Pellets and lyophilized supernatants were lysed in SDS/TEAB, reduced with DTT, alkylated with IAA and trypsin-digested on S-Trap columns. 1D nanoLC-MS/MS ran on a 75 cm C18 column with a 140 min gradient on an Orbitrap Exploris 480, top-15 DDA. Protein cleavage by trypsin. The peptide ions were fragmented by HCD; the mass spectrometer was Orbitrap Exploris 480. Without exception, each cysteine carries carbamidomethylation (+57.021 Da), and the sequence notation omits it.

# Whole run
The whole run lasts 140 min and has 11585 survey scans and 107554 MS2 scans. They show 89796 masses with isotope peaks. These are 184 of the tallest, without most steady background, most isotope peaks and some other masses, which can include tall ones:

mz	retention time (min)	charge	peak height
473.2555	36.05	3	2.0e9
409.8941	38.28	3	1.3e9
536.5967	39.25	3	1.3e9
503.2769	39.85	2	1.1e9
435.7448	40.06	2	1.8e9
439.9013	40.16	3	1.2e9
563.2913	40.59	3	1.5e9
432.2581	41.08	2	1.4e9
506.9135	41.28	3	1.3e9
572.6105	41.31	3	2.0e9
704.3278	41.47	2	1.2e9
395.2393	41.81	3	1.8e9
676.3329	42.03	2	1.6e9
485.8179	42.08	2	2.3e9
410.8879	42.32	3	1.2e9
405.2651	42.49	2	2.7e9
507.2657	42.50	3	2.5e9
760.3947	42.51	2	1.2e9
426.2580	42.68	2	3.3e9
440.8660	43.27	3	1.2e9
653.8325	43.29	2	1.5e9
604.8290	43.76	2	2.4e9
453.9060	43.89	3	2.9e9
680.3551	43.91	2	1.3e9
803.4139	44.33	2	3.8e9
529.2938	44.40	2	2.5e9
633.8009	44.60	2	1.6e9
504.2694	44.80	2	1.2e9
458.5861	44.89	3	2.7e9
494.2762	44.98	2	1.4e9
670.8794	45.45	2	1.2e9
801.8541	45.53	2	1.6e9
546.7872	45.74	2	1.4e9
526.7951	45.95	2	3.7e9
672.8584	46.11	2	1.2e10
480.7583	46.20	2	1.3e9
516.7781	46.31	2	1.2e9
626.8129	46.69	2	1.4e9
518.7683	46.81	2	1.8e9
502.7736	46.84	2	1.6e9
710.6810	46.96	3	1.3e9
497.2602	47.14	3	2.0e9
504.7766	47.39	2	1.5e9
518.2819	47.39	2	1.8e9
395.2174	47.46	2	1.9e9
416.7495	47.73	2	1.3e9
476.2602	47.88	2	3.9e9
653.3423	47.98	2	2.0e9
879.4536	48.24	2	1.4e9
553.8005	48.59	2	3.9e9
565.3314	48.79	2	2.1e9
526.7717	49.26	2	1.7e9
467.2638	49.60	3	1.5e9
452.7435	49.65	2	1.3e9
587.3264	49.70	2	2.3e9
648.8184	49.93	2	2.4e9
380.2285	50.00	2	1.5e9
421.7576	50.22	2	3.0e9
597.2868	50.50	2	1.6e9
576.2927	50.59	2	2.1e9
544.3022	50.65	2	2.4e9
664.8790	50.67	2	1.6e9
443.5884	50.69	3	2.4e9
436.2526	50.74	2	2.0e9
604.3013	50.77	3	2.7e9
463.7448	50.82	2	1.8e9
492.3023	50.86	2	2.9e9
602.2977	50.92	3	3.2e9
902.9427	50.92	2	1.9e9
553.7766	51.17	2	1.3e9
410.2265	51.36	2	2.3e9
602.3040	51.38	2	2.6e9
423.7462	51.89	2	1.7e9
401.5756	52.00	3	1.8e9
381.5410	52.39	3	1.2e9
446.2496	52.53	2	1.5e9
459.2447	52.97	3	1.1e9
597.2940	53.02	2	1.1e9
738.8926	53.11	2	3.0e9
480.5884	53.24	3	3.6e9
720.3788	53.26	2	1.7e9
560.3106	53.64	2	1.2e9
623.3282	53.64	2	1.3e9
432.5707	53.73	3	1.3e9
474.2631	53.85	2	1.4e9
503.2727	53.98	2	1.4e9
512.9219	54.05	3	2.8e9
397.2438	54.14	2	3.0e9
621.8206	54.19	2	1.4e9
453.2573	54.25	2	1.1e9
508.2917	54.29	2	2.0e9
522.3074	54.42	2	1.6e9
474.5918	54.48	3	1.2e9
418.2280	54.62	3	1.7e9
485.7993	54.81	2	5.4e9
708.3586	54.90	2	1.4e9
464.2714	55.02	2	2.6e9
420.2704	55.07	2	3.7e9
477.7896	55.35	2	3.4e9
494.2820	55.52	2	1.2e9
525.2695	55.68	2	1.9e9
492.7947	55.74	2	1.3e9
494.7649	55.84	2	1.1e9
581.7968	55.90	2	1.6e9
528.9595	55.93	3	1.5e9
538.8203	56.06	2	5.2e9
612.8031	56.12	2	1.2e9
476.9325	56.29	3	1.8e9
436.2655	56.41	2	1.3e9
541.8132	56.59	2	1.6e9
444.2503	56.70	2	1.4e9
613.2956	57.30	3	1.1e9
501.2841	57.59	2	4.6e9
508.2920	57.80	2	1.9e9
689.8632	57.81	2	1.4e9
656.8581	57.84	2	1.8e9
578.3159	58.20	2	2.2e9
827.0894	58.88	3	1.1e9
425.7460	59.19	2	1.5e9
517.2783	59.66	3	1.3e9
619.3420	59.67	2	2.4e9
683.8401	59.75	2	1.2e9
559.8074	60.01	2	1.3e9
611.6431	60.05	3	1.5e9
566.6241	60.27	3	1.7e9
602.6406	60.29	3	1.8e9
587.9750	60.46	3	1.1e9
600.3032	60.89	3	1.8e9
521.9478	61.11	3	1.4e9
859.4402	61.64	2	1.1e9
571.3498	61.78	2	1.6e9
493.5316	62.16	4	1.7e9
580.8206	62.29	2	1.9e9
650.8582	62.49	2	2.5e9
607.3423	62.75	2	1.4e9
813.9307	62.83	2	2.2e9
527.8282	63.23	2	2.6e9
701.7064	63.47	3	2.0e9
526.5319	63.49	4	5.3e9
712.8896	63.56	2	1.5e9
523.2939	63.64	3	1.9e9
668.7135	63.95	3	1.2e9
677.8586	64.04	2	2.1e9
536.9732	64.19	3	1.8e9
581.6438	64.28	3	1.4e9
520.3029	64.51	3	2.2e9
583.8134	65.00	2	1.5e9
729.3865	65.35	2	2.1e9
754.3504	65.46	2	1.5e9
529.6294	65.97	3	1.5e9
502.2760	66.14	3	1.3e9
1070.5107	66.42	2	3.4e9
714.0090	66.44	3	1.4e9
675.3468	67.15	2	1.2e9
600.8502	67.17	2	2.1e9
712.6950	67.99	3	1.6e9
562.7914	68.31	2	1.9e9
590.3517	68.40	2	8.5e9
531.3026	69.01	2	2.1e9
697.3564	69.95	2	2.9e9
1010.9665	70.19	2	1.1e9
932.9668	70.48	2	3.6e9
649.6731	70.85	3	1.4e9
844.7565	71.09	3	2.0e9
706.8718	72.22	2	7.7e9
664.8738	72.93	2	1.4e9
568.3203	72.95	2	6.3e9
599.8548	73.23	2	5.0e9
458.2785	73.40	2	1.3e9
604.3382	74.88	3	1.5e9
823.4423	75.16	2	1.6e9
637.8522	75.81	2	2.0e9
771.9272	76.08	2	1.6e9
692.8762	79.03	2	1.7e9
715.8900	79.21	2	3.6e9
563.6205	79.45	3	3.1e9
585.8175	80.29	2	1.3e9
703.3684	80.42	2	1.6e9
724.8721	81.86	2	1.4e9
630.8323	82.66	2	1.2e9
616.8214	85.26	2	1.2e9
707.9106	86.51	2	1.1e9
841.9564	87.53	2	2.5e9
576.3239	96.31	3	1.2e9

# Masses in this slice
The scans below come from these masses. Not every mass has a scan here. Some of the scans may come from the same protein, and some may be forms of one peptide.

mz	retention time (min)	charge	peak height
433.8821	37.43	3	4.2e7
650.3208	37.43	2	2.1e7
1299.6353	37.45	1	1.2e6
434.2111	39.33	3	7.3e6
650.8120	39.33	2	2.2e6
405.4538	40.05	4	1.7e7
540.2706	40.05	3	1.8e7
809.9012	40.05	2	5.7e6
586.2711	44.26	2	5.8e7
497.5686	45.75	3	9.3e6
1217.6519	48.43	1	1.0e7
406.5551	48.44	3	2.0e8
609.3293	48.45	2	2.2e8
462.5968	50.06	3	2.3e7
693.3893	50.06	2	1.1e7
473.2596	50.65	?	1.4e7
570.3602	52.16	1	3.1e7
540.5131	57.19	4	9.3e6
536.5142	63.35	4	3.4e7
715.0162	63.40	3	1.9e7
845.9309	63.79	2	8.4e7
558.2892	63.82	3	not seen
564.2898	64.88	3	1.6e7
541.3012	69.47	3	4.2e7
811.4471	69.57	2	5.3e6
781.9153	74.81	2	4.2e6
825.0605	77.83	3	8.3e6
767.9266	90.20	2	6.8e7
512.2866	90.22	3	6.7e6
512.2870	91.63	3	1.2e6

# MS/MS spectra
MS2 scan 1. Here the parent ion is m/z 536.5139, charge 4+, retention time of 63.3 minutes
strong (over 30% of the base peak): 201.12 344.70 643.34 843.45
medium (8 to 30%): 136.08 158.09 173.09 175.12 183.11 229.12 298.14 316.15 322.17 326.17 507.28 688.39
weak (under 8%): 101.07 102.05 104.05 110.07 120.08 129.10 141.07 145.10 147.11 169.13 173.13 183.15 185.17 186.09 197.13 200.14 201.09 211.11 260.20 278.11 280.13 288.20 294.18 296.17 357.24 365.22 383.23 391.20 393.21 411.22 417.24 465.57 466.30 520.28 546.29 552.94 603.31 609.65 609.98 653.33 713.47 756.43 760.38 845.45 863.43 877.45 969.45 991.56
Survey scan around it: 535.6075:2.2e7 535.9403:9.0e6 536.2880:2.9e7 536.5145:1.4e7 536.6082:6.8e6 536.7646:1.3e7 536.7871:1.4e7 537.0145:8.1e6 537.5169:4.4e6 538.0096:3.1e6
Marked peaks: 102.05 imm. E | 104.05 imm. M | 110.07 imm. H | 136.08 imm. Y | 158.09 a2 | 175.12 y1 | 186.09 b2 | 296.17 y4^2+ | 326.17 internal PLD | 344.70 y5^2+ | 507.28 y8^2+ | 520.28 internal PLDPP | 552.94 y13^3+ | 609.65 y15^3+ | 609.98 y15^3+ M+1 | 653.33 y10^2+ | 688.39 y5 | 760.38 y12^2+
Peptide: NAMGLHDVYEPLDPPYRR, high, 99%
Protein: Acetyl-CoA hydrolase/transferase family protein (DWZ95_07395, A0A415AT99, Bacteroides intestinalis)
Probable second peptide in the scan: EVSLPEELR, charge 2, m/z 536.29; its peaks: 229.12 b2 | 288.20 y2 | 316.15 b3 | 417.24 y3 | 546.29 y4 | 643.34 y5 | 756.43 y6 | 843.45 y7

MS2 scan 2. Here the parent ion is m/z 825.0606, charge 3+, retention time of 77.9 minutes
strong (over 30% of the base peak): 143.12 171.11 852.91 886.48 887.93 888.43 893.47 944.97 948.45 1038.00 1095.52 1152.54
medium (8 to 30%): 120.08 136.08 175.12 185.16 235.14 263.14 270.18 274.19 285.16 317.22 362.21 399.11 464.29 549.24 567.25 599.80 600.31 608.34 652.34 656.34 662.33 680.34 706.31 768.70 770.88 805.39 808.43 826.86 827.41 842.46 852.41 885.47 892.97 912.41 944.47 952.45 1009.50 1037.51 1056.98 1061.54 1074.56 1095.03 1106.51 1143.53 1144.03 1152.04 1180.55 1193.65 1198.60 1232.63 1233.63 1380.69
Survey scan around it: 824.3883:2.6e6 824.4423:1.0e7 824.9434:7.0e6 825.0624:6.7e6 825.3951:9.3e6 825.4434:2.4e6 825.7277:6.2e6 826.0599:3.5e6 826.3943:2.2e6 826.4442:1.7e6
Marked peaks: 136.08 imm. Y | 143.12 a2 | 171.11 b2 | 175.12 y1 | 274.19 y2 | 285.16 b3 | 599.80 y10^2+ | 600.31 y10^2+ M+1 | 656.34 y11^2+ | 770.88 y13^2+ | 852.41 y14^2+ | 852.91 y14^2+ M+1 | 887.93 y15^2+ | 888.43 y15^2+ M+1 | 944.47 y16^2+ | 944.97 y16^2+ M+1 | 948.45 y8 | 1037.51 y18^2+ | 1038.00 y18^2+ M+1 | 1061.54 y9 | 1143.53 y20-17^2+ | 1144.03 y20-17^2+ M+1 | 1152.04 y20^2+ | 1152.54 y20^2+ M+1 | 1198.60 y10
Peptide: AVNN[+0.9840]GEIAYNDIHLSQMAQEVR, medium, 75%; or AVNNGEIAYN[+0.9840]DIHLSQMAQEVR, very low, 5%
Protein: Acetyl-CoA hydrolase/transferase family protein (DWZ95_07395, A0A415AT99, Bacteroides intestinalis)

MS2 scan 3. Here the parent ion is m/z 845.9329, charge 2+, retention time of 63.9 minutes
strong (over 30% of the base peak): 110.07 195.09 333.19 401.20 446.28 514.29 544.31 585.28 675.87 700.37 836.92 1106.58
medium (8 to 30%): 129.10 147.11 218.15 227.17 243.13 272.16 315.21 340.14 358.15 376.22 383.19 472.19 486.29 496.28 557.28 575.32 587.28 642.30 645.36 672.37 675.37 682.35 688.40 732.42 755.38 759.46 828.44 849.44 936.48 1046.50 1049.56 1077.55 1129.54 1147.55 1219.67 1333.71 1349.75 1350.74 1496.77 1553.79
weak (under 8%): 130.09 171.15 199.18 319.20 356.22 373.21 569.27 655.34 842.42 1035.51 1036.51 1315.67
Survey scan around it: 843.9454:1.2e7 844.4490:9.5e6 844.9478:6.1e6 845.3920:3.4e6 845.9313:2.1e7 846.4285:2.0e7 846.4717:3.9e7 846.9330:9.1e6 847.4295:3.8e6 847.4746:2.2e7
Marked peaks: 110.07 imm. H | 129.10 y1-18 | 130.09 y1-17 | 147.11 y1 | 195.09 b2 | 218.15 y2 | 319.20 y3 | 340.14 b3-18 | 358.15 b3 | 376.22 y4 | 472.19 b4 | 544.31 y6 | 557.28 a5 | 585.28 b5 | 642.30 b6 | 645.36 y7 | 755.38 b7 | 836.92 precursor-18^2+ | 842.42 b8 | 849.44 y9 | 936.48 y10 | 1046.50 b10 | 1049.56 y11 | 1106.58 y12 | 1129.54 b11-18 | 1147.55 b11 | 1219.67 y13 | 1333.71 y14 | 1496.77 y15 | 1553.79 y16
Peptide: HGYNIGLSGFTPAGTAK, high, 99%
Protein: Acetyl-CoA hydrolase/transferase family protein (DWZ95_07395, A0A415AT99, Bacteroides intestinalis)

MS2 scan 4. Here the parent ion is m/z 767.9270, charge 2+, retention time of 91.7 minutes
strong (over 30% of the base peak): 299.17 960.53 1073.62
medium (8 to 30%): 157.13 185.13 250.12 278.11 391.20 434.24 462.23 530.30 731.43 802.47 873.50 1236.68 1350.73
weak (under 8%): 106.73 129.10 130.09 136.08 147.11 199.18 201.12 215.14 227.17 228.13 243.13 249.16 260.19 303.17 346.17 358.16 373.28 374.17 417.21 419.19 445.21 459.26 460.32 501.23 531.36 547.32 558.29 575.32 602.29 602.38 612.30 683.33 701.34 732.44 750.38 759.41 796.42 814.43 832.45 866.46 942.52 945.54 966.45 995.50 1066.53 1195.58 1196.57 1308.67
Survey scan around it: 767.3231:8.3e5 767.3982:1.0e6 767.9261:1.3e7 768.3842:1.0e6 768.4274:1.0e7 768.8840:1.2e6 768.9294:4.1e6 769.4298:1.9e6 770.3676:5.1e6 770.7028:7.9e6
Marked peaks: 129.10 y1-18 | 130.09 y1-17 | 136.08 imm. Y | 147.11 y1 | 157.13 a2 | 185.13 b2 | 199.18 internal LI-28 | 201.12 internal IS | 227.17 internal LI | 228.13 internal LN | 250.12 internal NY-28 | 260.19 y2 | 278.11 internal NY | 299.17 b3 | 373.28 y3 | 391.20 internal LNY | 434.24 a4 | 445.21 b4-17 | 460.32 y4 | 462.23 b4 | 547.32 a5 | 558.29 b5-17 | 575.32 b5 | 602.38 y6 | 731.43 y7 | 759.41 precursor-17^2+ | 802.47 y8 | 873.50 y9 | 942.52 y10-18 | 960.53 y10 | 1073.62 y11 | 1236.68 y12 | 1350.73 y13
Peptide: ALNYISAAEAASLIK, high, 99%
Protein: Acetyl-CoA hydrolase/transferase family protein (DWZ95_07395, A0A415AT99, Bacteroides intestinalis)

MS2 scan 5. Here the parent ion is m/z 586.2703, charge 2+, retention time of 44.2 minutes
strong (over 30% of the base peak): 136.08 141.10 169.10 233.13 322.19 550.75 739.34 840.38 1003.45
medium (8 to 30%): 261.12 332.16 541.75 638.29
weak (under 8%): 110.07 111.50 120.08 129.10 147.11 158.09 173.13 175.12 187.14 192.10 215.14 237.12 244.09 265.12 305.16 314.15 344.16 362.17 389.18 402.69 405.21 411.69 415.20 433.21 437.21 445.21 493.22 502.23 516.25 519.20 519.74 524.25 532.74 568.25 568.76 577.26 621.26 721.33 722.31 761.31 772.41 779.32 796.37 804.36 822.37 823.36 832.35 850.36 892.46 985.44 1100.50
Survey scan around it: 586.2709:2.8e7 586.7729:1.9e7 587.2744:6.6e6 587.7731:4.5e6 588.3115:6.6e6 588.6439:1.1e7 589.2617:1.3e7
Marked peaks: 120.08 imm. F | 136.08 imm. Y | 141.10 a2 | 158.09 y1-17 | 169.10 b2 | 175.12 y1 | 233.13 internal PY-28 | 237.12 internal YT-28 | 261.12 internal PY | 265.12 internal YT | 305.16 y2-17 | 314.15 b3-18 | 322.19 y2 | 332.16 b3 | 344.16 internal PYT-18 | 362.17 internal PYT | 405.21 a4 | 411.69 y7-18^2+ | 415.20 b4-18 | 433.21 b4 | 437.21 y3 | 493.22 y8-18^2+ | 502.23 y8^2+ | 516.25 b5-18 | 524.25 y4 | 541.75 y9-18^2+ | 550.75 y9^2+ | 577.26 precursor-18^2+ | 621.26 y5-17 | 638.29 y5 | 721.33 y6-18 | 722.31 y6-17 | 739.34 y6 | 822.37 y7-18 | 823.36 y7-17 | 832.35 b8-18 | 840.38 y7 | 850.36 b8 | 985.44 y8-18 | 1003.45 y8 | 1100.50 y9
Peptide: APYTTNSDFR, high, 99%
Protein: Acetyl-CoA hydrolase/transferase family protein (DWZ95_07395, A0A415AT99, Bacteroides intestinalis)

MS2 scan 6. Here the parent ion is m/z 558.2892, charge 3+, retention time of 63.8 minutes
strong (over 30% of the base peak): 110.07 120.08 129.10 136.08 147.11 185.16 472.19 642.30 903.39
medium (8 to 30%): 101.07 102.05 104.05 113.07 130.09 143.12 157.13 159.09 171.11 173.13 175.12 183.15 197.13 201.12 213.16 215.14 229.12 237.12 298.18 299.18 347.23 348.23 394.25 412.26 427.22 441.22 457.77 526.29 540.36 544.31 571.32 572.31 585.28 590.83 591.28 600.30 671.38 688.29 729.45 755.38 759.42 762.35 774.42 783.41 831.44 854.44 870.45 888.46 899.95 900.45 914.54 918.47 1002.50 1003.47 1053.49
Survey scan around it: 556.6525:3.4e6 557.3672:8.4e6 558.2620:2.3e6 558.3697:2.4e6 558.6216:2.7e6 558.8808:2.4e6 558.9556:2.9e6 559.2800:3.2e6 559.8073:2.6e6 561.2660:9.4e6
Relative to scan 3, this peptide measures about 18.01 Da lighter. Recurring here: that scan's b4, b5, b6, b7, y1 and y6. Shifted by that mass: scan 3's y9 to 831.44, y10 to 918.47.
Marked peaks: 110.07 imm. H | 120.08 imm. F | 129.10 y1-18 | 130.09 y1-17 | 136.08 imm. Y | 147.11 y1 | 201.12 y2-17 | 441.22 b9-18^2+ | 472.19 b4 | 544.31 y6 | 585.28 b5 | 642.30 b6 | 755.38 b7 | 774.42 y8 | 831.44 y9 | 900.45 y10-18 | 918.47 y10
Peptide: HGYNIGLSGFT[-18.0106]PAGTAK, medium, 75%; or HGYNIGLS[-18.0106]GFTPAGTAK, very low, 5%
Protein: Acetyl-CoA hydrolase/transferase family protein (DWZ95_07395, A0A415AT99, Bacteroides intestinalis), if the peptide is right

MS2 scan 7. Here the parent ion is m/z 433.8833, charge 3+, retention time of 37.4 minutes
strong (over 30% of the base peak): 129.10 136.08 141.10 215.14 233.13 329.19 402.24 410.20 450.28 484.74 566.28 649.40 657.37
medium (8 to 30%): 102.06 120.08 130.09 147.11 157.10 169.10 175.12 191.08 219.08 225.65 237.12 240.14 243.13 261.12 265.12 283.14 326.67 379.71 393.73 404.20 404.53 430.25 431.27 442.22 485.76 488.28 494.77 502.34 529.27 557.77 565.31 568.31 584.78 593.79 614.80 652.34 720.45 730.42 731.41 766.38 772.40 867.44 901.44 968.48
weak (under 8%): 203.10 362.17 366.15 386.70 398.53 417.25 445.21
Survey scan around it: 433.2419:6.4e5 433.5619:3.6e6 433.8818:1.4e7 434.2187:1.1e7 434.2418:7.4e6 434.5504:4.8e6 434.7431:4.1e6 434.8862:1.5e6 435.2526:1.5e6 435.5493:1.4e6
Against scan 5, the neutral mass is about 128.10 Da heavier. Recurring here: that scan's b2. Moved by the same mass: that scan's y2 to 450.28 (y3 here), y3 to 565.31 (y4 here), y4 to 652.34 (y5 here), y5 to 766.38 (y6 here), y6 to 867.44 (y7 here).
Marked peaks: 120.08 imm. F | 129.10 y1-18 | 130.09 y1-17 | 136.08 imm. Y | 141.10 a2 | 147.11 y1 | 169.10 b2 | 225.65 y3^2+ | 326.67 y5^2+ | 362.17 internal PYT | 410.20 y10^3+ | 450.28 y3 | 484.74 y8^2+ | 565.31 y4 | 566.28 y9^2+ | 614.80 y10^2+ | 652.34 y5 | 766.38 y6 | 867.44 y7 | 968.48 y8
Peptide: APYTTNSDFRK, high, 99%
Protein: Acetyl-CoA hydrolase/transferase family protein (DWZ95_07395, A0A415AT99, Bacteroides intestinalis)
Probable second peptide in the scan: LEGVEDPEQKR, charge 3, m/z 433.89; its peaks: 175.12 y1 | 243.13 b2 | 431.27 y3 | 657.37 y5 | 772.40 y6 | 901.44 y7

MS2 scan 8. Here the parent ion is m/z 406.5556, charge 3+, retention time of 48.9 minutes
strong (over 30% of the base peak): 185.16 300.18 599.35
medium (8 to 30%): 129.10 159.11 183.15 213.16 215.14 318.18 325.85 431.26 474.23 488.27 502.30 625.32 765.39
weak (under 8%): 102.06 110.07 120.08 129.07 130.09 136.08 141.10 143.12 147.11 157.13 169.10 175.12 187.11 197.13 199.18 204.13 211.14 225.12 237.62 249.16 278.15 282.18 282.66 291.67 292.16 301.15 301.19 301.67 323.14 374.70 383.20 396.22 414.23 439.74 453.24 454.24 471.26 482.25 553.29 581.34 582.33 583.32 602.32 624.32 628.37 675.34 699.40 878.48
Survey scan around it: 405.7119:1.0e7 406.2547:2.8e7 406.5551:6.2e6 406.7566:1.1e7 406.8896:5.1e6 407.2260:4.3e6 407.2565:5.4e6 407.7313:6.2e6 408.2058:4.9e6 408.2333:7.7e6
Marked peaks: 102.06 a1 | 136.08 imm. Y | 175.12 y1 | 215.14 a2 | 225.12 b2-18 | 237.62 y4^2+ | 301.67 y5^2+ | 325.85 y8^3+ | 383.20 y6^2+ | 439.74 y7^2+ | 474.23 y4 | 488.27 y8^2+ | 765.39 y6 | 878.48 y7
Peptide: EIPIYKPSDR, fairly high, 90%
Protein: Acetyl-CoA hydrolase/transferase family protein (DWZ95_07395, A0A415AT99, Bacteroides intestinalis)
Probable second peptide in the scan: VIPALNGK, charge 2, m/z 406.25; its peaks: 147.11 y1 | 204.13 y2 | 213.16 b2 | 318.18 y3 | 431.26 y4 | 502.30 y5 | 599.35 y6

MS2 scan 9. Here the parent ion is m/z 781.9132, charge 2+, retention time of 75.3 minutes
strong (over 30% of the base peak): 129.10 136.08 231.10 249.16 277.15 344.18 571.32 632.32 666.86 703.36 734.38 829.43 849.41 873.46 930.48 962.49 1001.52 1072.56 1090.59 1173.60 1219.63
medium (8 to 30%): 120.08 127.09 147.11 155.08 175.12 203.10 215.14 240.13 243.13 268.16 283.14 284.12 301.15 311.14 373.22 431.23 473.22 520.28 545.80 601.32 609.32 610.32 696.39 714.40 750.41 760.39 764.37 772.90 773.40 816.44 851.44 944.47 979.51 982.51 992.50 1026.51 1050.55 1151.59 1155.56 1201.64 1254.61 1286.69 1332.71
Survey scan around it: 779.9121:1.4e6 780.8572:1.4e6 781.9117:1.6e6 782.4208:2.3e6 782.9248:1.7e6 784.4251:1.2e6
Marked peaks: 136.08 imm. Y | 175.12 y1 | 249.16 a2 | 277.15 b2 | 301.15 internal TAAG | 632.32 y5 | 703.36 y6 | 816.44 y7 | 873.46 y8 | 930.48 y9 | 1001.52 y10 | 1072.56 y11 | 1173.60 y12 | 1286.69 y13
Peptide: IYLTAAGGIAPTVCR, fairly high, 90%
Protein: Acetyl-CoA hydrolase/transferase family protein (DWZ95_07395, A0A415AT99, Bacteroides intestinalis)

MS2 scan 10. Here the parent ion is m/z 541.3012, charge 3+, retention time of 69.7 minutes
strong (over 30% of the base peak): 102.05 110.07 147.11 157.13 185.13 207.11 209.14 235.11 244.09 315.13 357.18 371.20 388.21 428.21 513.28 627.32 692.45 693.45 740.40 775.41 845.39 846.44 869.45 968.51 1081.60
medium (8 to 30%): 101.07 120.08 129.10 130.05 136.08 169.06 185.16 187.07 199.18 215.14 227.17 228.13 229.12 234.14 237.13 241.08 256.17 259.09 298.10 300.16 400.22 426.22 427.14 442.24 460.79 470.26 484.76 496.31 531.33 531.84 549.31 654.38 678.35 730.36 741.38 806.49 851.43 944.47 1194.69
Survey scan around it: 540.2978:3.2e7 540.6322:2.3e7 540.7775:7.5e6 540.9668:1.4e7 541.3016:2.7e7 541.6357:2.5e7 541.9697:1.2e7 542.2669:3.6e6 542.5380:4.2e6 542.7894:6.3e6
Marked peaks: 101.07 imm. Q | 102.05 imm. E | 110.07 imm. H | 129.10 y1-18 | 147.11 y1 | 157.13 a2 | 185.13 b2 | 234.14 y2 | 300.16 b3 | 315.13 internal ADQ | 357.18 internal DQI | 371.20 y3 | 400.22 a4 | 426.22 y8-18^2+ | 428.21 b4 | 442.24 y4 | 470.26 internal DQII | 484.76 y9^2+ | 513.28 y5 | 627.32 y6 | 654.38 b6 | 740.40 y7 | 851.43 y8-18 | 869.45 y8 | 968.51 y9 | 1081.60 y10 | 1194.69 y11
Peptide: LADQIIVELNAAHSK, high, 99%
Protein: Acetyl-CoA hydrolase/transferase family protein (DWZ95_07395, A0A415AT99, Bacteroides intestinalis)

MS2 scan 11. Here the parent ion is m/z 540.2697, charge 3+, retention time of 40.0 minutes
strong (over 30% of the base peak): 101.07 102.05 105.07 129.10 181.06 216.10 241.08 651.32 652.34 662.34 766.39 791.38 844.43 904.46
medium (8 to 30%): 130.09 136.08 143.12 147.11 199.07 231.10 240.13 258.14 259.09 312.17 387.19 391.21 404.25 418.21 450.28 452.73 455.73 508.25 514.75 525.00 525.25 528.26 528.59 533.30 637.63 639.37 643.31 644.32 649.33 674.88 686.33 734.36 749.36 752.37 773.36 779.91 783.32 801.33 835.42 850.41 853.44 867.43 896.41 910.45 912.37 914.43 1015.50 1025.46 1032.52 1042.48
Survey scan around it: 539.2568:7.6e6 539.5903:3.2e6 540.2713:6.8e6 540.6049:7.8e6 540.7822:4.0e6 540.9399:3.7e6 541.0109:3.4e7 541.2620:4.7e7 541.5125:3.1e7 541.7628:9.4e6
Compared with scan 7, the neutral mass is about 319.16 Da heavier. Shared peaks include scan 7's y1, y3, y5, y6 and y7.
Marked peaks: 129.10 y1-18 | 130.09 y1-17 | 136.08 imm. Y | 147.11 y1 | 391.21 b3 | 418.21 b7-18^2+ | 450.28 y3 | 651.32 b5 | 652.34 y5 | 734.36 b6-18 | 749.36 y6-17 | 752.37 b6 | 766.39 y6 | 835.42 b7-18 | 850.41 y7-17 | 867.43 y7
Peptide: YRAPYTTNSDFRK, high, 99%
Protein: Acetyl-CoA hydrolase/transferase family protein (DWZ95_07395, A0A415AT99, Bacteroides intestinalis)
Probable second peptide in the scan: SQEEEERQLQLEEEKEK, charge 4, m/z 541.01; its peaks: 216.10 b2 | 533.30 y4 | 662.34 y5 | 791.38 y6 | 904.46 y7 | 1032.52 y8

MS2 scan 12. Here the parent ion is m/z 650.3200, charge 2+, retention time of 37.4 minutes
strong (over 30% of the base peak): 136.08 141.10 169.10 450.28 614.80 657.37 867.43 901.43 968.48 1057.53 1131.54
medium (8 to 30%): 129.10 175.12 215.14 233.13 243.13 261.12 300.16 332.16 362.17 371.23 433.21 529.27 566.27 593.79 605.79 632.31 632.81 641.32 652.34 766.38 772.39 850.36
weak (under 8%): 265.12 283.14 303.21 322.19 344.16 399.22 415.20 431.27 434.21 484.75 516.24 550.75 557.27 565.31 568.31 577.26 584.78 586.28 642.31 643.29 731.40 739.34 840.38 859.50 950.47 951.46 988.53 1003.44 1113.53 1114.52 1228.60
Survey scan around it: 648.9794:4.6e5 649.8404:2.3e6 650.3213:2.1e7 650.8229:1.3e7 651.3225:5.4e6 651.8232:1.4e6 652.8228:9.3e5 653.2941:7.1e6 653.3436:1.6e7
The same neutral mass as scan 7, in a different charge state and at about the same time. The peaks in common include scan 7's y4, y5, y6, y7, y8, y8^2+, y9^2+ and y10^2+.
Marked peaks: 129.10 y1-18 | 136.08 imm. Y | 141.10 a2 | 169.10 b2 | 233.13 internal PY-28 | 261.12 internal PY | 265.12 internal YT | 303.21 y2 | 332.16 b3 | 344.16 internal PYT-18 | 362.17 internal PYT | 415.20 b4-18 | 433.21 b4 | 434.21 y7^2+ | 450.28 y3 | 484.75 y8^2+ | 516.24 b5-18 | 557.27 y9-18^2+ | 565.31 y4 | 566.27 y9^2+ | 577.26 b10^2+ | 605.79 y10-18^2+ | 614.80 y10^2+ | 641.32 precursor-18^2+ | 652.34 y5 | 766.38 y6 | 850.36 b8 | 867.43 y7 | 950.47 y8-18 | 951.46 y8-17 | 968.48 y8 | 1113.53 y9-18 | 1114.52 y9-17 | 1131.54 y9 | 1228.60 y10
Peptide: APYTTNSDFRK, high, 99%
Protein: Acetyl-CoA hydrolase/transferase family protein (DWZ95_07395, A0A415AT99, Bacteroides intestinalis)
Probable second peptide in the scan: LEGVEDPEQKR, charge 2, m/z 650.33; its peaks: 175.12 y1 | 243.13 b2 | 300.16 b3 | 399.22 b4 | 431.27 y3 | 643.29 b6 | 657.37 y5 | 772.39 y6 | 901.43 y7 | 1057.53 y9

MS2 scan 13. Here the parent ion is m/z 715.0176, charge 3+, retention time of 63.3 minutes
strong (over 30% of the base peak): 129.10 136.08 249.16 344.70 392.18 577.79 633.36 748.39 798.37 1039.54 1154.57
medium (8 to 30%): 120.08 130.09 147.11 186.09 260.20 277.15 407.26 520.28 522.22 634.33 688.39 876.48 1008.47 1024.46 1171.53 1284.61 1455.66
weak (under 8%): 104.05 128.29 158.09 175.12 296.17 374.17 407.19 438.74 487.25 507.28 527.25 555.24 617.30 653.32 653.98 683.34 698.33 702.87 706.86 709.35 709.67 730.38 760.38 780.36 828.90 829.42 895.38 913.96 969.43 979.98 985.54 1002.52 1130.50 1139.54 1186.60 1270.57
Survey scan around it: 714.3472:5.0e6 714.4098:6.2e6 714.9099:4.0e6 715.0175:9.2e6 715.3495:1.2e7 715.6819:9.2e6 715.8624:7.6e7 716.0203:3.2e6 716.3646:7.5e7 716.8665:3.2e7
Same neutral mass as scan 1, in a different charge state and at about the same time. Recurring here: that scan's b2, y1, y4^2+, y5, y5^2+, y8^2+, y10^2+ and y12^2+.
Marked peaks: 104.05 imm. M | 136.08 imm. Y | 158.09 a2 | 175.12 y1 | 186.09 b2 | 296.17 y4^2+ | 344.70 y5^2+ | 507.28 y8^2+ | 520.28 internal PLDPP | 653.32 y10^2+ | 688.39 y5 | 702.87 y11^2+ | 709.35 precursor-17^3+ | 709.67 precursor-17^3+ M+1 | 760.38 y12^2+ | 828.90 y13^2+ | 913.96 y15^2+ | 1130.50 b10 | 1455.66 b13
Peptide: NAMGLHDVYEPLDPPYRR, high, 99%
Protein: Acetyl-CoA hydrolase/transferase family protein (DWZ95_07395, A0A415AT99, Bacteroides intestinalis)
Probable second peptide in the scan: YIDYKDPEFLK, charge 2, m/z 715.86; its peaks: 147.11 y1 | 260.20 y2 | 277.15 b2 | 392.18 b3 | 407.26 y3 | 555.24 b4 | 633.36 y5 | 683.34 b5 | 748.39 y6 | 798.37 b6 | 876.48 y7 | 1024.46 b8 | 1039.54 y8 | 1154.57 y9 | 1171.53 b9 | 1284.61 b10

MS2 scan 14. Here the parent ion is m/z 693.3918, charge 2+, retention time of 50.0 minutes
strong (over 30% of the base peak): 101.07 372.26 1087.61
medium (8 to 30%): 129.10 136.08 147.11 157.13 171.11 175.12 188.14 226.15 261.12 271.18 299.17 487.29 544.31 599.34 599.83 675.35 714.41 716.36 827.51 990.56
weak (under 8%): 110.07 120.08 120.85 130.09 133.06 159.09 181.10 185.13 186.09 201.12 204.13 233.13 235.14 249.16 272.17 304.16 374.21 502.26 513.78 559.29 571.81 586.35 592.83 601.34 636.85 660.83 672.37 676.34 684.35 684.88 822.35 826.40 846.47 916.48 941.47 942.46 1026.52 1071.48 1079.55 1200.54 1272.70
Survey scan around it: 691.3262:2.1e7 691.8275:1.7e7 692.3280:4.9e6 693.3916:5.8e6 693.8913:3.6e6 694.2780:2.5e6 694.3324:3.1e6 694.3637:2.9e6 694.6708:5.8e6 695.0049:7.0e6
Marked peaks: 101.07 imm. Q | 129.10 y1-18 | 130.09 y1-17 | 136.08 imm. Y | 147.11 y1 | 171.11 b2 | 186.09 internal GQ | 226.15 internal PK | 233.13 internal PY-28 | 261.12 internal PY | 271.18 a3 | 299.17 b3 | 372.26 y3 | 374.21 internal PYI | 487.29 y4 | 502.26 internal QPYI | 544.31 y9^2+ | 559.29 b5 | 586.35 y5 | 599.34 y10-18^2+ | 599.83 y10-17^2+ | 636.85 y11^2+ | 672.37 b6 | 684.88 precursor-17^2+ | 714.41 y6 | 716.36 internal PYIQVD | 827.51 y7 | 990.56 y8 | 1087.61 y9 | 1272.70 y11
Peptide: IGQPYIQVDPKK, high, 99%
Protein: Acetyl-CoA hydrolase/transferase family protein (DWZ95_07395, A0A415AT99, Bacteroides intestinalis)

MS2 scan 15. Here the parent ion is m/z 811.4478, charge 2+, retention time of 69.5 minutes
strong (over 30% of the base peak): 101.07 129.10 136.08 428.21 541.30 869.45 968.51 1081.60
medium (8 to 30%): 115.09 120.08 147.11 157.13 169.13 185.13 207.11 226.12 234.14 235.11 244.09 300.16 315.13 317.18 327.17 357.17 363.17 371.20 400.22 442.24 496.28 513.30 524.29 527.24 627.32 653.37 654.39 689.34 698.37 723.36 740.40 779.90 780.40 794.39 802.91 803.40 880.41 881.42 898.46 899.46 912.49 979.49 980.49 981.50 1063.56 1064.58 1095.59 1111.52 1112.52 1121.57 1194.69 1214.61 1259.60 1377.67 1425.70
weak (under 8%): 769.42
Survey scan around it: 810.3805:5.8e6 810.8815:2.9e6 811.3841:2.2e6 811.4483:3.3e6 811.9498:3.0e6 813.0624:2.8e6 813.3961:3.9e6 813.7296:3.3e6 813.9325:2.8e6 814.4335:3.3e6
The same neutral mass as scan 10, at another charge and at about the same time. Recurring here: scan 10's y3, y4, y6, y7, y8, y9, y10 and y11.
Marked peaks: 101.07 imm. Q | 129.10 y1-18 | 147.11 y1 | 157.13 a2 | 185.13 b2 | 234.14 y2 | 244.09 internal DQ | 300.16 b3 | 315.13 internal ADQ | 357.17 internal DQI | 371.20 y3 | 400.22 a4 | 428.21 b4 | 442.24 y4 | 513.30 a5 | 541.30 b5 | 627.32 y6 | 654.39 b6 | 740.40 y7 | 869.45 y8 | 968.51 y9 | 1081.60 y10 | 1194.69 y11
Peptide: LADQIIVELNAAHSK, high, 99%
Protein: Acetyl-CoA hydrolase/transferase family protein (DWZ95_07395, A0A415AT99, Bacteroides intestinalis)

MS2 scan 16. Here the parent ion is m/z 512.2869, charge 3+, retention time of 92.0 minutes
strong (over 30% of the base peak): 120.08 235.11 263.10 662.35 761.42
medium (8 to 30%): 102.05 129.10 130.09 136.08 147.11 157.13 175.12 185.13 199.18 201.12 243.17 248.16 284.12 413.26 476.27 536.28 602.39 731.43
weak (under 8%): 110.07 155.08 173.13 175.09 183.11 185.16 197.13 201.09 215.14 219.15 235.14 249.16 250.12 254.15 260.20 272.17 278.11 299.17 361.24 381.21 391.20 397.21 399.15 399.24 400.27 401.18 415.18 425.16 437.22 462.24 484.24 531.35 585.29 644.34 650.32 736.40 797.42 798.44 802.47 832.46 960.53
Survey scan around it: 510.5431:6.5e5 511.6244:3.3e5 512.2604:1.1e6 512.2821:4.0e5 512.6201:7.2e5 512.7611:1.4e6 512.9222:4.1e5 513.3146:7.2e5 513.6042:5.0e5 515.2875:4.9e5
The same neutral mass as scan 4, at another charge and at about the same time. Recurring here: scan 4's b3, b4, y1, y2, y6, y7, y8 and y10.
Marked peaks: 102.05 imm. E | 129.10 y1-18 | 130.09 y1-17 | 136.08 imm. Y | 147.11 y1 | 157.13 a2 | 185.13 b2 | 243.17 y2-17 | 260.20 y2 | 299.17 b3 | 391.20 internal LNY | 462.24 b4 | 531.35 y5 | 602.39 y6 | 644.34 b6-18 | 662.35 b6 | 731.43 y7 | 802.47 y8 | 960.53 y10
Peptide: ALNYISAAEAASLIK, high, 99%
Protein: Acetyl-CoA hydrolase/transferase family protein (DWZ95_07395, A0A415AT99, Bacteroides intestinalis)

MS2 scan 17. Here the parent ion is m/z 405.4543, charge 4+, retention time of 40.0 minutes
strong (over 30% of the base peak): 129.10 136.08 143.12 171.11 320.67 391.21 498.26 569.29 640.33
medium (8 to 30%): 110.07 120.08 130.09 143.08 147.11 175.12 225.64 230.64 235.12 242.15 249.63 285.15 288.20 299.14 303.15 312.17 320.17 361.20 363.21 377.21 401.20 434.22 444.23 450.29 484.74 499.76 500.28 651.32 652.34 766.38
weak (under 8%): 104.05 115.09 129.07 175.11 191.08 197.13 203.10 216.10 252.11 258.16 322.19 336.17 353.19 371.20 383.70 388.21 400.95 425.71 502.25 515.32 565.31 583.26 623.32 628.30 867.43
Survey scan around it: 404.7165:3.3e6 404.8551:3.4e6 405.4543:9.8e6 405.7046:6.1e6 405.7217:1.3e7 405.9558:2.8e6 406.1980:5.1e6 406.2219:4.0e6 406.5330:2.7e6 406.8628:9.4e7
Same neutral mass as scan 11, at another charge and at about the same time. The peaks in common include that scan's b3, b5, y1, y5, y6 and y7.
Marked peaks: 120.08 imm. F | 129.10 y1-18 | 130.09 y1-17 | 136.08 imm. Y | 147.11 y1 | 225.64 y3^2+ | 303.15 b2-17 | 320.17 b2 | 363.21 a3 | 383.70 y6^2+ | 391.21 b3 | 400.95 precursor-18^4+ | 401.20 precursor-17^4+ | 425.71 y7-17^2+ | 434.22 y7^2+ | 484.74 y8^2+ | 565.31 y4 | 651.32 b5 | 652.34 y5 | 766.38 y6 | 867.43 y7
Peptide: YRAPYTTNSDFRK, high, 99%
Protein: Acetyl-CoA hydrolase/transferase family protein (DWZ95_07395, A0A415AT99, Bacteroides intestinalis)
Probable second peptide in the scan: GLAAHWR, charge 2, m/z 405.72; its peaks: 171.11 b2 | 175.12 y1 | 242.15 b3 | 361.20 y2 | 498.26 y3 | 569.29 y4 | 640.33 y5

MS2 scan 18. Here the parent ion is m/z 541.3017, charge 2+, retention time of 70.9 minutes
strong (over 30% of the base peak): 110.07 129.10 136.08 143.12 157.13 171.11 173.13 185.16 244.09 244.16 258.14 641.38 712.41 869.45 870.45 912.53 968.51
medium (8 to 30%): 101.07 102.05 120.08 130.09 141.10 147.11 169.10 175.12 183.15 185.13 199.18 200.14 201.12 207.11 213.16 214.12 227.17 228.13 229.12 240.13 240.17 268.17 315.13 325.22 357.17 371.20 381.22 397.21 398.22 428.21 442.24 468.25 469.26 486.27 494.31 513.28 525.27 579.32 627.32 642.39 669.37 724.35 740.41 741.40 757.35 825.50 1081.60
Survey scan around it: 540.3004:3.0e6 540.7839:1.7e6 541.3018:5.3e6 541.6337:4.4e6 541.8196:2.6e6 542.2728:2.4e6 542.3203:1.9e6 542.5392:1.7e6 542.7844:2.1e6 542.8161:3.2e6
Relative to scan 15, this peptide measures about 540.29 Da lighter. Recurring here: that scan's y1, y3, y4, y6, y7, y8 and y9.
Marked peaks: 102.05 imm. E | 110.07 imm. H | 129.10 y1-18 | 130.09 y1-17 | 147.11 y1 | 185.16 a2 | 213.16 b2 | 357.17 internal ELN | 371.20 y3 | 428.21 internal ELNA | 442.24 y4 | 468.25 b9^2+ | 513.28 y5 | 627.32 y6 | 740.41 y7 | 869.45 y8 | 968.51 y9 | 1081.60 precursor
Peptide: IVELNAAHSK, high, 99%
Protein: Acetyl-CoA hydrolase/transferase family protein (DWZ95_07395, A0A415AT99, Bacteroides intestinalis)

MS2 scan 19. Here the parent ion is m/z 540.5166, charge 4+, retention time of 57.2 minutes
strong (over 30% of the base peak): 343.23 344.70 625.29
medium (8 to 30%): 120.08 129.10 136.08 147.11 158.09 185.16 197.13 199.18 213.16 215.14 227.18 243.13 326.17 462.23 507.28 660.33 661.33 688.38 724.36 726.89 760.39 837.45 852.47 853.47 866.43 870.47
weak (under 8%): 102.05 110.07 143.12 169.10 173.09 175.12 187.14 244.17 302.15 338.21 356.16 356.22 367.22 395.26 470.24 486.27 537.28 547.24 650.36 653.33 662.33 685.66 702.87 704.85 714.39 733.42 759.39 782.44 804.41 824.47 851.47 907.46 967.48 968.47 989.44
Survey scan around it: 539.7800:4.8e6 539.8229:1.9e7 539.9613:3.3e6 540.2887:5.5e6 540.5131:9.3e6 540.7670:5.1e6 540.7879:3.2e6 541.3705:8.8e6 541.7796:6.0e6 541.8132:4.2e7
Compared with scan 13, the neutral mass is about 16.01 Da heavier. The peaks in common include scan 13's y1, y5, y5^2+, y8^2+, y10^2+ and y11^2+.
Marked peaks: 102.05 imm. E | 110.07 imm. H | 136.08 imm. Y | 158.09 a2 | 175.12 y1 | 326.17 internal PLD | 344.70 y5^2+ | 507.28 y8^2+ | 653.33 y10^2+ | 688.38 y5 | 702.87 y11^2+
Peptide: NAM[+15.9949]GLHDVYEPLDPPYRR, fairly high, 90%
Protein: Acetyl-CoA hydrolase/transferase family protein (DWZ95_07395, A0A415AT99, Bacteroides intestinalis)
Probable second peptide in the scan: ELIVYTEGR, charge 2, m/z 540.29; its peaks: 243.13 b2 | 356.22 b3 | 462.23 y4 | 625.29 y5 | 724.36 y6 | 837.45 y7

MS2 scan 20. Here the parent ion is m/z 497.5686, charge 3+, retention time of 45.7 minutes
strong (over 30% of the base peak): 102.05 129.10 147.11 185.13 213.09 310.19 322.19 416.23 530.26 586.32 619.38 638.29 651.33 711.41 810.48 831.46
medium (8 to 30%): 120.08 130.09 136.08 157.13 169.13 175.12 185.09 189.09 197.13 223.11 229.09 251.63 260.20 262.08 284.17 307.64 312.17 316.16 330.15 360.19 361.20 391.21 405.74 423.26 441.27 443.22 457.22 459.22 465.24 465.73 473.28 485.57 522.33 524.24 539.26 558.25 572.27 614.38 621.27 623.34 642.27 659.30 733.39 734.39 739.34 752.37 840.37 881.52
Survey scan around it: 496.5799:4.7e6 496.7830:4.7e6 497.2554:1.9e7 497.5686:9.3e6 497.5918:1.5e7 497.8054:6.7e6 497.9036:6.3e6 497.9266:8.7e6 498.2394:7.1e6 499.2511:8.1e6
Against scan 11, this peptide measures about 128.10 Da lighter. Shared peaks include that scan's b3, b5 and b6. Moved by the same mass: scan 11's y3 to 322.19 (y2 here), y5 to 524.24 (y4 here), y6 to 638.29 (y5 here), y7 to 739.34 (y6 here).
Marked peaks: 120.08 imm. F | 136.08 imm. Y | 175.12 y1 | 322.19 y2 | 391.21 b3 | 524.24 y4 | 621.27 y5-17 | 638.29 y5 | 651.33 b5 | 739.34 y6 | 752.37 b6
Peptide: YRAPYTTNSDFR, fairly high, 90%
Protein: Acetyl-CoA hydrolase/transferase family protein (DWZ95_07395, A0A415AT99, Bacteroides intestinalis)
Probable second peptide in the scan: TDKNAEPDPVYIK, charge 3, m/z 497.26; its peaks: 147.11 y1 | 260.20 y2 | 423.26 y3 | 459.22 b4 | 522.33 y4 | 530.26 b5 | 619.38 y5 | 659.30 b6 | 831.46 y7

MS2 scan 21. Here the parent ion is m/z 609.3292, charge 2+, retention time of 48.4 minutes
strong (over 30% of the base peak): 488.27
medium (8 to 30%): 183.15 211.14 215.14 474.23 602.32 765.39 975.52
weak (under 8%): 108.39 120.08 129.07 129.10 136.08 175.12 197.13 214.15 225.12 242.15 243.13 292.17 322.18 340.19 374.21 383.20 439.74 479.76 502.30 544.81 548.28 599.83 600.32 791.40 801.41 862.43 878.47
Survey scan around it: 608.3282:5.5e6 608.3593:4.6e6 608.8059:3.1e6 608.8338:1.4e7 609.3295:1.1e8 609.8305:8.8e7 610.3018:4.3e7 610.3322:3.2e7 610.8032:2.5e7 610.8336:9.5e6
Same neutral mass as scan 8, in a different charge state and at about the same time. The peaks in common include that scan's y1, y4, y6, y6^2+, y7, y7^2+ and y8^2+.
Marked peaks: 136.08 imm. Y | 175.12 y1 | 183.15 internal IP-28 | 211.14 internal IP | 215.14 a2 | 225.12 b2-18 | 243.13 b2 | 292.17 internal YK | 322.18 b3-18 | 340.19 b3 | 374.21 internal PIY | 383.20 y6^2+ | 439.74 y7^2+ | 474.23 y4 | 488.27 y8^2+ | 502.30 internal PIYK | 544.81 y9^2+ | 600.32 precursor-18^2+ | 602.32 y5 | 765.39 y6 | 878.47 y7 | 975.52 y8
Peptide: EIPIYKPSDR, high, 99%
Protein: Acetyl-CoA hydrolase/transferase family protein (DWZ95_07395, A0A415AT99, Bacteroides intestinalis)

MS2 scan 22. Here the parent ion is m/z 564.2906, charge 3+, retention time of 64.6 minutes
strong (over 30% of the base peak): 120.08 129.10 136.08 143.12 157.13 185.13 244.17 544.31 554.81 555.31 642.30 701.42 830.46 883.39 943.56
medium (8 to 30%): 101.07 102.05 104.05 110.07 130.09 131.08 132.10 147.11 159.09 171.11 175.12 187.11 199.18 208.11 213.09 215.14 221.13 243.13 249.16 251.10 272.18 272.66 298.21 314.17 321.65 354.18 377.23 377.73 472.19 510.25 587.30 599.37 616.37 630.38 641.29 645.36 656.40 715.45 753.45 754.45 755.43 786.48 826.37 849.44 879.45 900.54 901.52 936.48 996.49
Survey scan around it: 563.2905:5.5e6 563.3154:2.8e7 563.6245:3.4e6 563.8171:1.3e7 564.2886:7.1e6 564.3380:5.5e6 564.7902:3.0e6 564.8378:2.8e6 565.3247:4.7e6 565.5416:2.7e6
The same neutral mass as scan 3, in a different charge state. The peaks in common include that scan's b4, b6, y1, y6, y7, y9 and y10.
Marked peaks: 110.07 imm. H | 120.08 imm. F | 129.10 y1-18 | 130.09 y1-17 | 136.08 imm. Y | 147.11 y1 | 272.66 y6^2+ | 321.65 b6^2+ | 472.19 b4 | 544.31 y6 | 642.30 b6 | 645.36 y7 | 849.44 y9 | 936.48 y10
Peptide: HGYNIGLSGFTPAGTAK, fairly high, 90%
Protein: Acetyl-CoA hydrolase/transferase family protein (DWZ95_07395, A0A415AT99, Bacteroides intestinalis)
Probable second peptide in the scan: VAHAMMGQGII, charge 2, m/z 564.29; its peaks: 132.10 y1 | 171.11 b2 | 510.25 b5 | 641.29 b6 | 826.37 b8 | 883.39 b9

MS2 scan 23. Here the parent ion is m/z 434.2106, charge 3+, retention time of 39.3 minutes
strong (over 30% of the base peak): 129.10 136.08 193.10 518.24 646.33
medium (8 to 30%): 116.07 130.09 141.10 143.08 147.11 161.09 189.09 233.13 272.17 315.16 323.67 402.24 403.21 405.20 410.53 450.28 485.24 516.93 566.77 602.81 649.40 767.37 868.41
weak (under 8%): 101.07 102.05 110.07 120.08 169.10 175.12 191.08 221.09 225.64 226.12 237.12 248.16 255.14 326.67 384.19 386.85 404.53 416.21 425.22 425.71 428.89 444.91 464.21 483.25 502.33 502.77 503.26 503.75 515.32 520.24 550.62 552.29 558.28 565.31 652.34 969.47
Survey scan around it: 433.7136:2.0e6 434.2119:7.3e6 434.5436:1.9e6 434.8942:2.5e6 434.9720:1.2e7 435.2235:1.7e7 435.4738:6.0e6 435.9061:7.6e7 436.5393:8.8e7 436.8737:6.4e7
Against scan 7, this peptide measures about 0.98 Da heavier. Recurring here: that scan's b2, y1, y3, y3^2+, y4, y5 and y5^2+. Shifted by that mass, divided by the ion's charge: that scan's y6 to 767.37, y7 to 868.41, y8 to 969.47, y8^2+ to 485.24, y9^2+ to 566.77.
Marked peaks: 120.08 imm. F | 129.10 y1-18 | 130.09 y1-17 | 136.08 imm. Y | 141.10 a2 | 147.11 y1 | 169.10 b2 | 225.64 y3^2+ | 326.67 y5^2+ | 384.19 y6^2+ | 410.53 y10^3+ | 425.71 y7-18^2+ | 450.28 y3 | 485.24 y8^2+ | 565.31 y4 | 566.77 y9^2+ | 652.34 y5 | 767.37 y6 | 868.41 y7 | 969.47 y8
Peptide: APYTTN[+0.9840]SDFRK, high, 99%
Protein: Acetyl-CoA hydrolase/transferase family protein (DWZ95_07395, A0A415AT99, Bacteroides intestinalis)

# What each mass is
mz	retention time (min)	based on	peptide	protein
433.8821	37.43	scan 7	APYTTNSDFRK	Acetyl-CoA hydrolase/transferase family protein (A0A415AT99)
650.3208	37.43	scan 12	APYTTNSDFRK	Acetyl-CoA hydrolase/transferase family protein (A0A415AT99)
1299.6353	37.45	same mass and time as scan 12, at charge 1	APYTTNSDFRK	Acetyl-CoA hydrolase/transferase family protein (A0A415AT99)
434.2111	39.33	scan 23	APYTTN[+0.9840]SDFRK	Acetyl-CoA hydrolase/transferase family protein (A0A415AT99)
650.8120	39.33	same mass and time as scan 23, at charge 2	APYTTN[+0.9840]SDFRK	Acetyl-CoA hydrolase/transferase family protein (A0A415AT99)
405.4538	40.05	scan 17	YRAPYTTNSDFRK	Acetyl-CoA hydrolase/transferase family protein (A0A415AT99)
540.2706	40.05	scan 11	YRAPYTTNSDFRK	Acetyl-CoA hydrolase/transferase family protein (A0A415AT99)
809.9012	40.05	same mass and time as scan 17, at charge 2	YRAPYTTNSDFRK	Acetyl-CoA hydrolase/transferase family protein (A0A415AT99)
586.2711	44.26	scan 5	APYTTNSDFR	Acetyl-CoA hydrolase/transferase family protein (A0A415AT99)
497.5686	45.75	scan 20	YRAPYTTNSDFR	Acetyl-CoA hydrolase/transferase family protein (A0A415AT99)
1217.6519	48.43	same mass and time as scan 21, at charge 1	EIPIYKPSDR	Acetyl-CoA hydrolase/transferase family protein (A0A415AT99)
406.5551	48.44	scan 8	EIPIYKPSDR	Acetyl-CoA hydrolase/transferase family protein (A0A415AT99)
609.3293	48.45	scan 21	EIPIYKPSDR	Acetyl-CoA hydrolase/transferase family protein (A0A415AT99)
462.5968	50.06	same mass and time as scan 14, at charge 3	IGQPYIQVDPKK	Acetyl-CoA hydrolase/transferase family protein (A0A415AT99)
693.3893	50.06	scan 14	IGQPYIQVDPKK	Acetyl-CoA hydrolase/transferase family protein (A0A415AT99)
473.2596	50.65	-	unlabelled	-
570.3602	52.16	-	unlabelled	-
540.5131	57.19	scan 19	NAM[+15.9949]GLHDVYEPLDPPYRR	Acetyl-CoA hydrolase/transferase family protein (A0A415AT99)
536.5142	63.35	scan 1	NAMGLHDVYEPLDPPYRR	Acetyl-CoA hydrolase/transferase family protein (A0A415AT99)
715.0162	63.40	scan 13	NAMGLHDVYEPLDPPYRR	Acetyl-CoA hydrolase/transferase family protein (A0A415AT99)
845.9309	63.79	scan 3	HGYNIGLSGFTPAGTAK	Acetyl-CoA hydrolase/transferase family protein (A0A415AT99)
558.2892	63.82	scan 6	HGYNIGLSGFT[-18.0106]PAGTAK (uncertain)	Acetyl-CoA hydrolase/transferase family protein (A0A415AT99), if the peptide is right
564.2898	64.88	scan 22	HGYNIGLSGFTPAGTAK	Acetyl-CoA hydrolase/transferase family protein (A0A415AT99)
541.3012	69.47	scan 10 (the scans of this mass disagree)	LADQIIVELNAAHSK	Acetyl-CoA hydrolase/transferase family protein (A0A415AT99)
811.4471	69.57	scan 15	LADQIIVELNAAHSK	Acetyl-CoA hydrolase/transferase family protein (A0A415AT99)
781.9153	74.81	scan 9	IYLTAAGGIAPTVCR	Acetyl-CoA hydrolase/transferase family protein (A0A415AT99)
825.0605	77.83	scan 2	AVNN[+0.9840]GEIAYNDIHLSQMAQEVR (site uncertain)	Acetyl-CoA hydrolase/transferase family protein (A0A415AT99)
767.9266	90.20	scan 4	ALNYISAAEAASLIK	Acetyl-CoA hydrolase/transferase family protein (A0A415AT99)
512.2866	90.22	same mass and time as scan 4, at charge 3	ALNYISAAEAASLIK	Acetyl-CoA hydrolase/transferase family protein (A0A415AT99)
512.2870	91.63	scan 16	ALNYISAAEAASLIK	Acetyl-CoA hydrolase/transferase family protein (A0A415AT99)

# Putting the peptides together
- Scans 1, 2, 3, 4, 5, 7, 8, 9, 10, 11, 12, 13, 14, 15, 16, 17, 18, 19, 20, 21, 22 and 23: 13 peptides of Acetyl-CoA hydrolase/transferase family protein (DWZ95_07395, A0A415AT99, Bacteroides intestinalis). These scans cover residues 2-33, 79-113 and 136-205 of its 498 residues. Scan 6 may belong here too.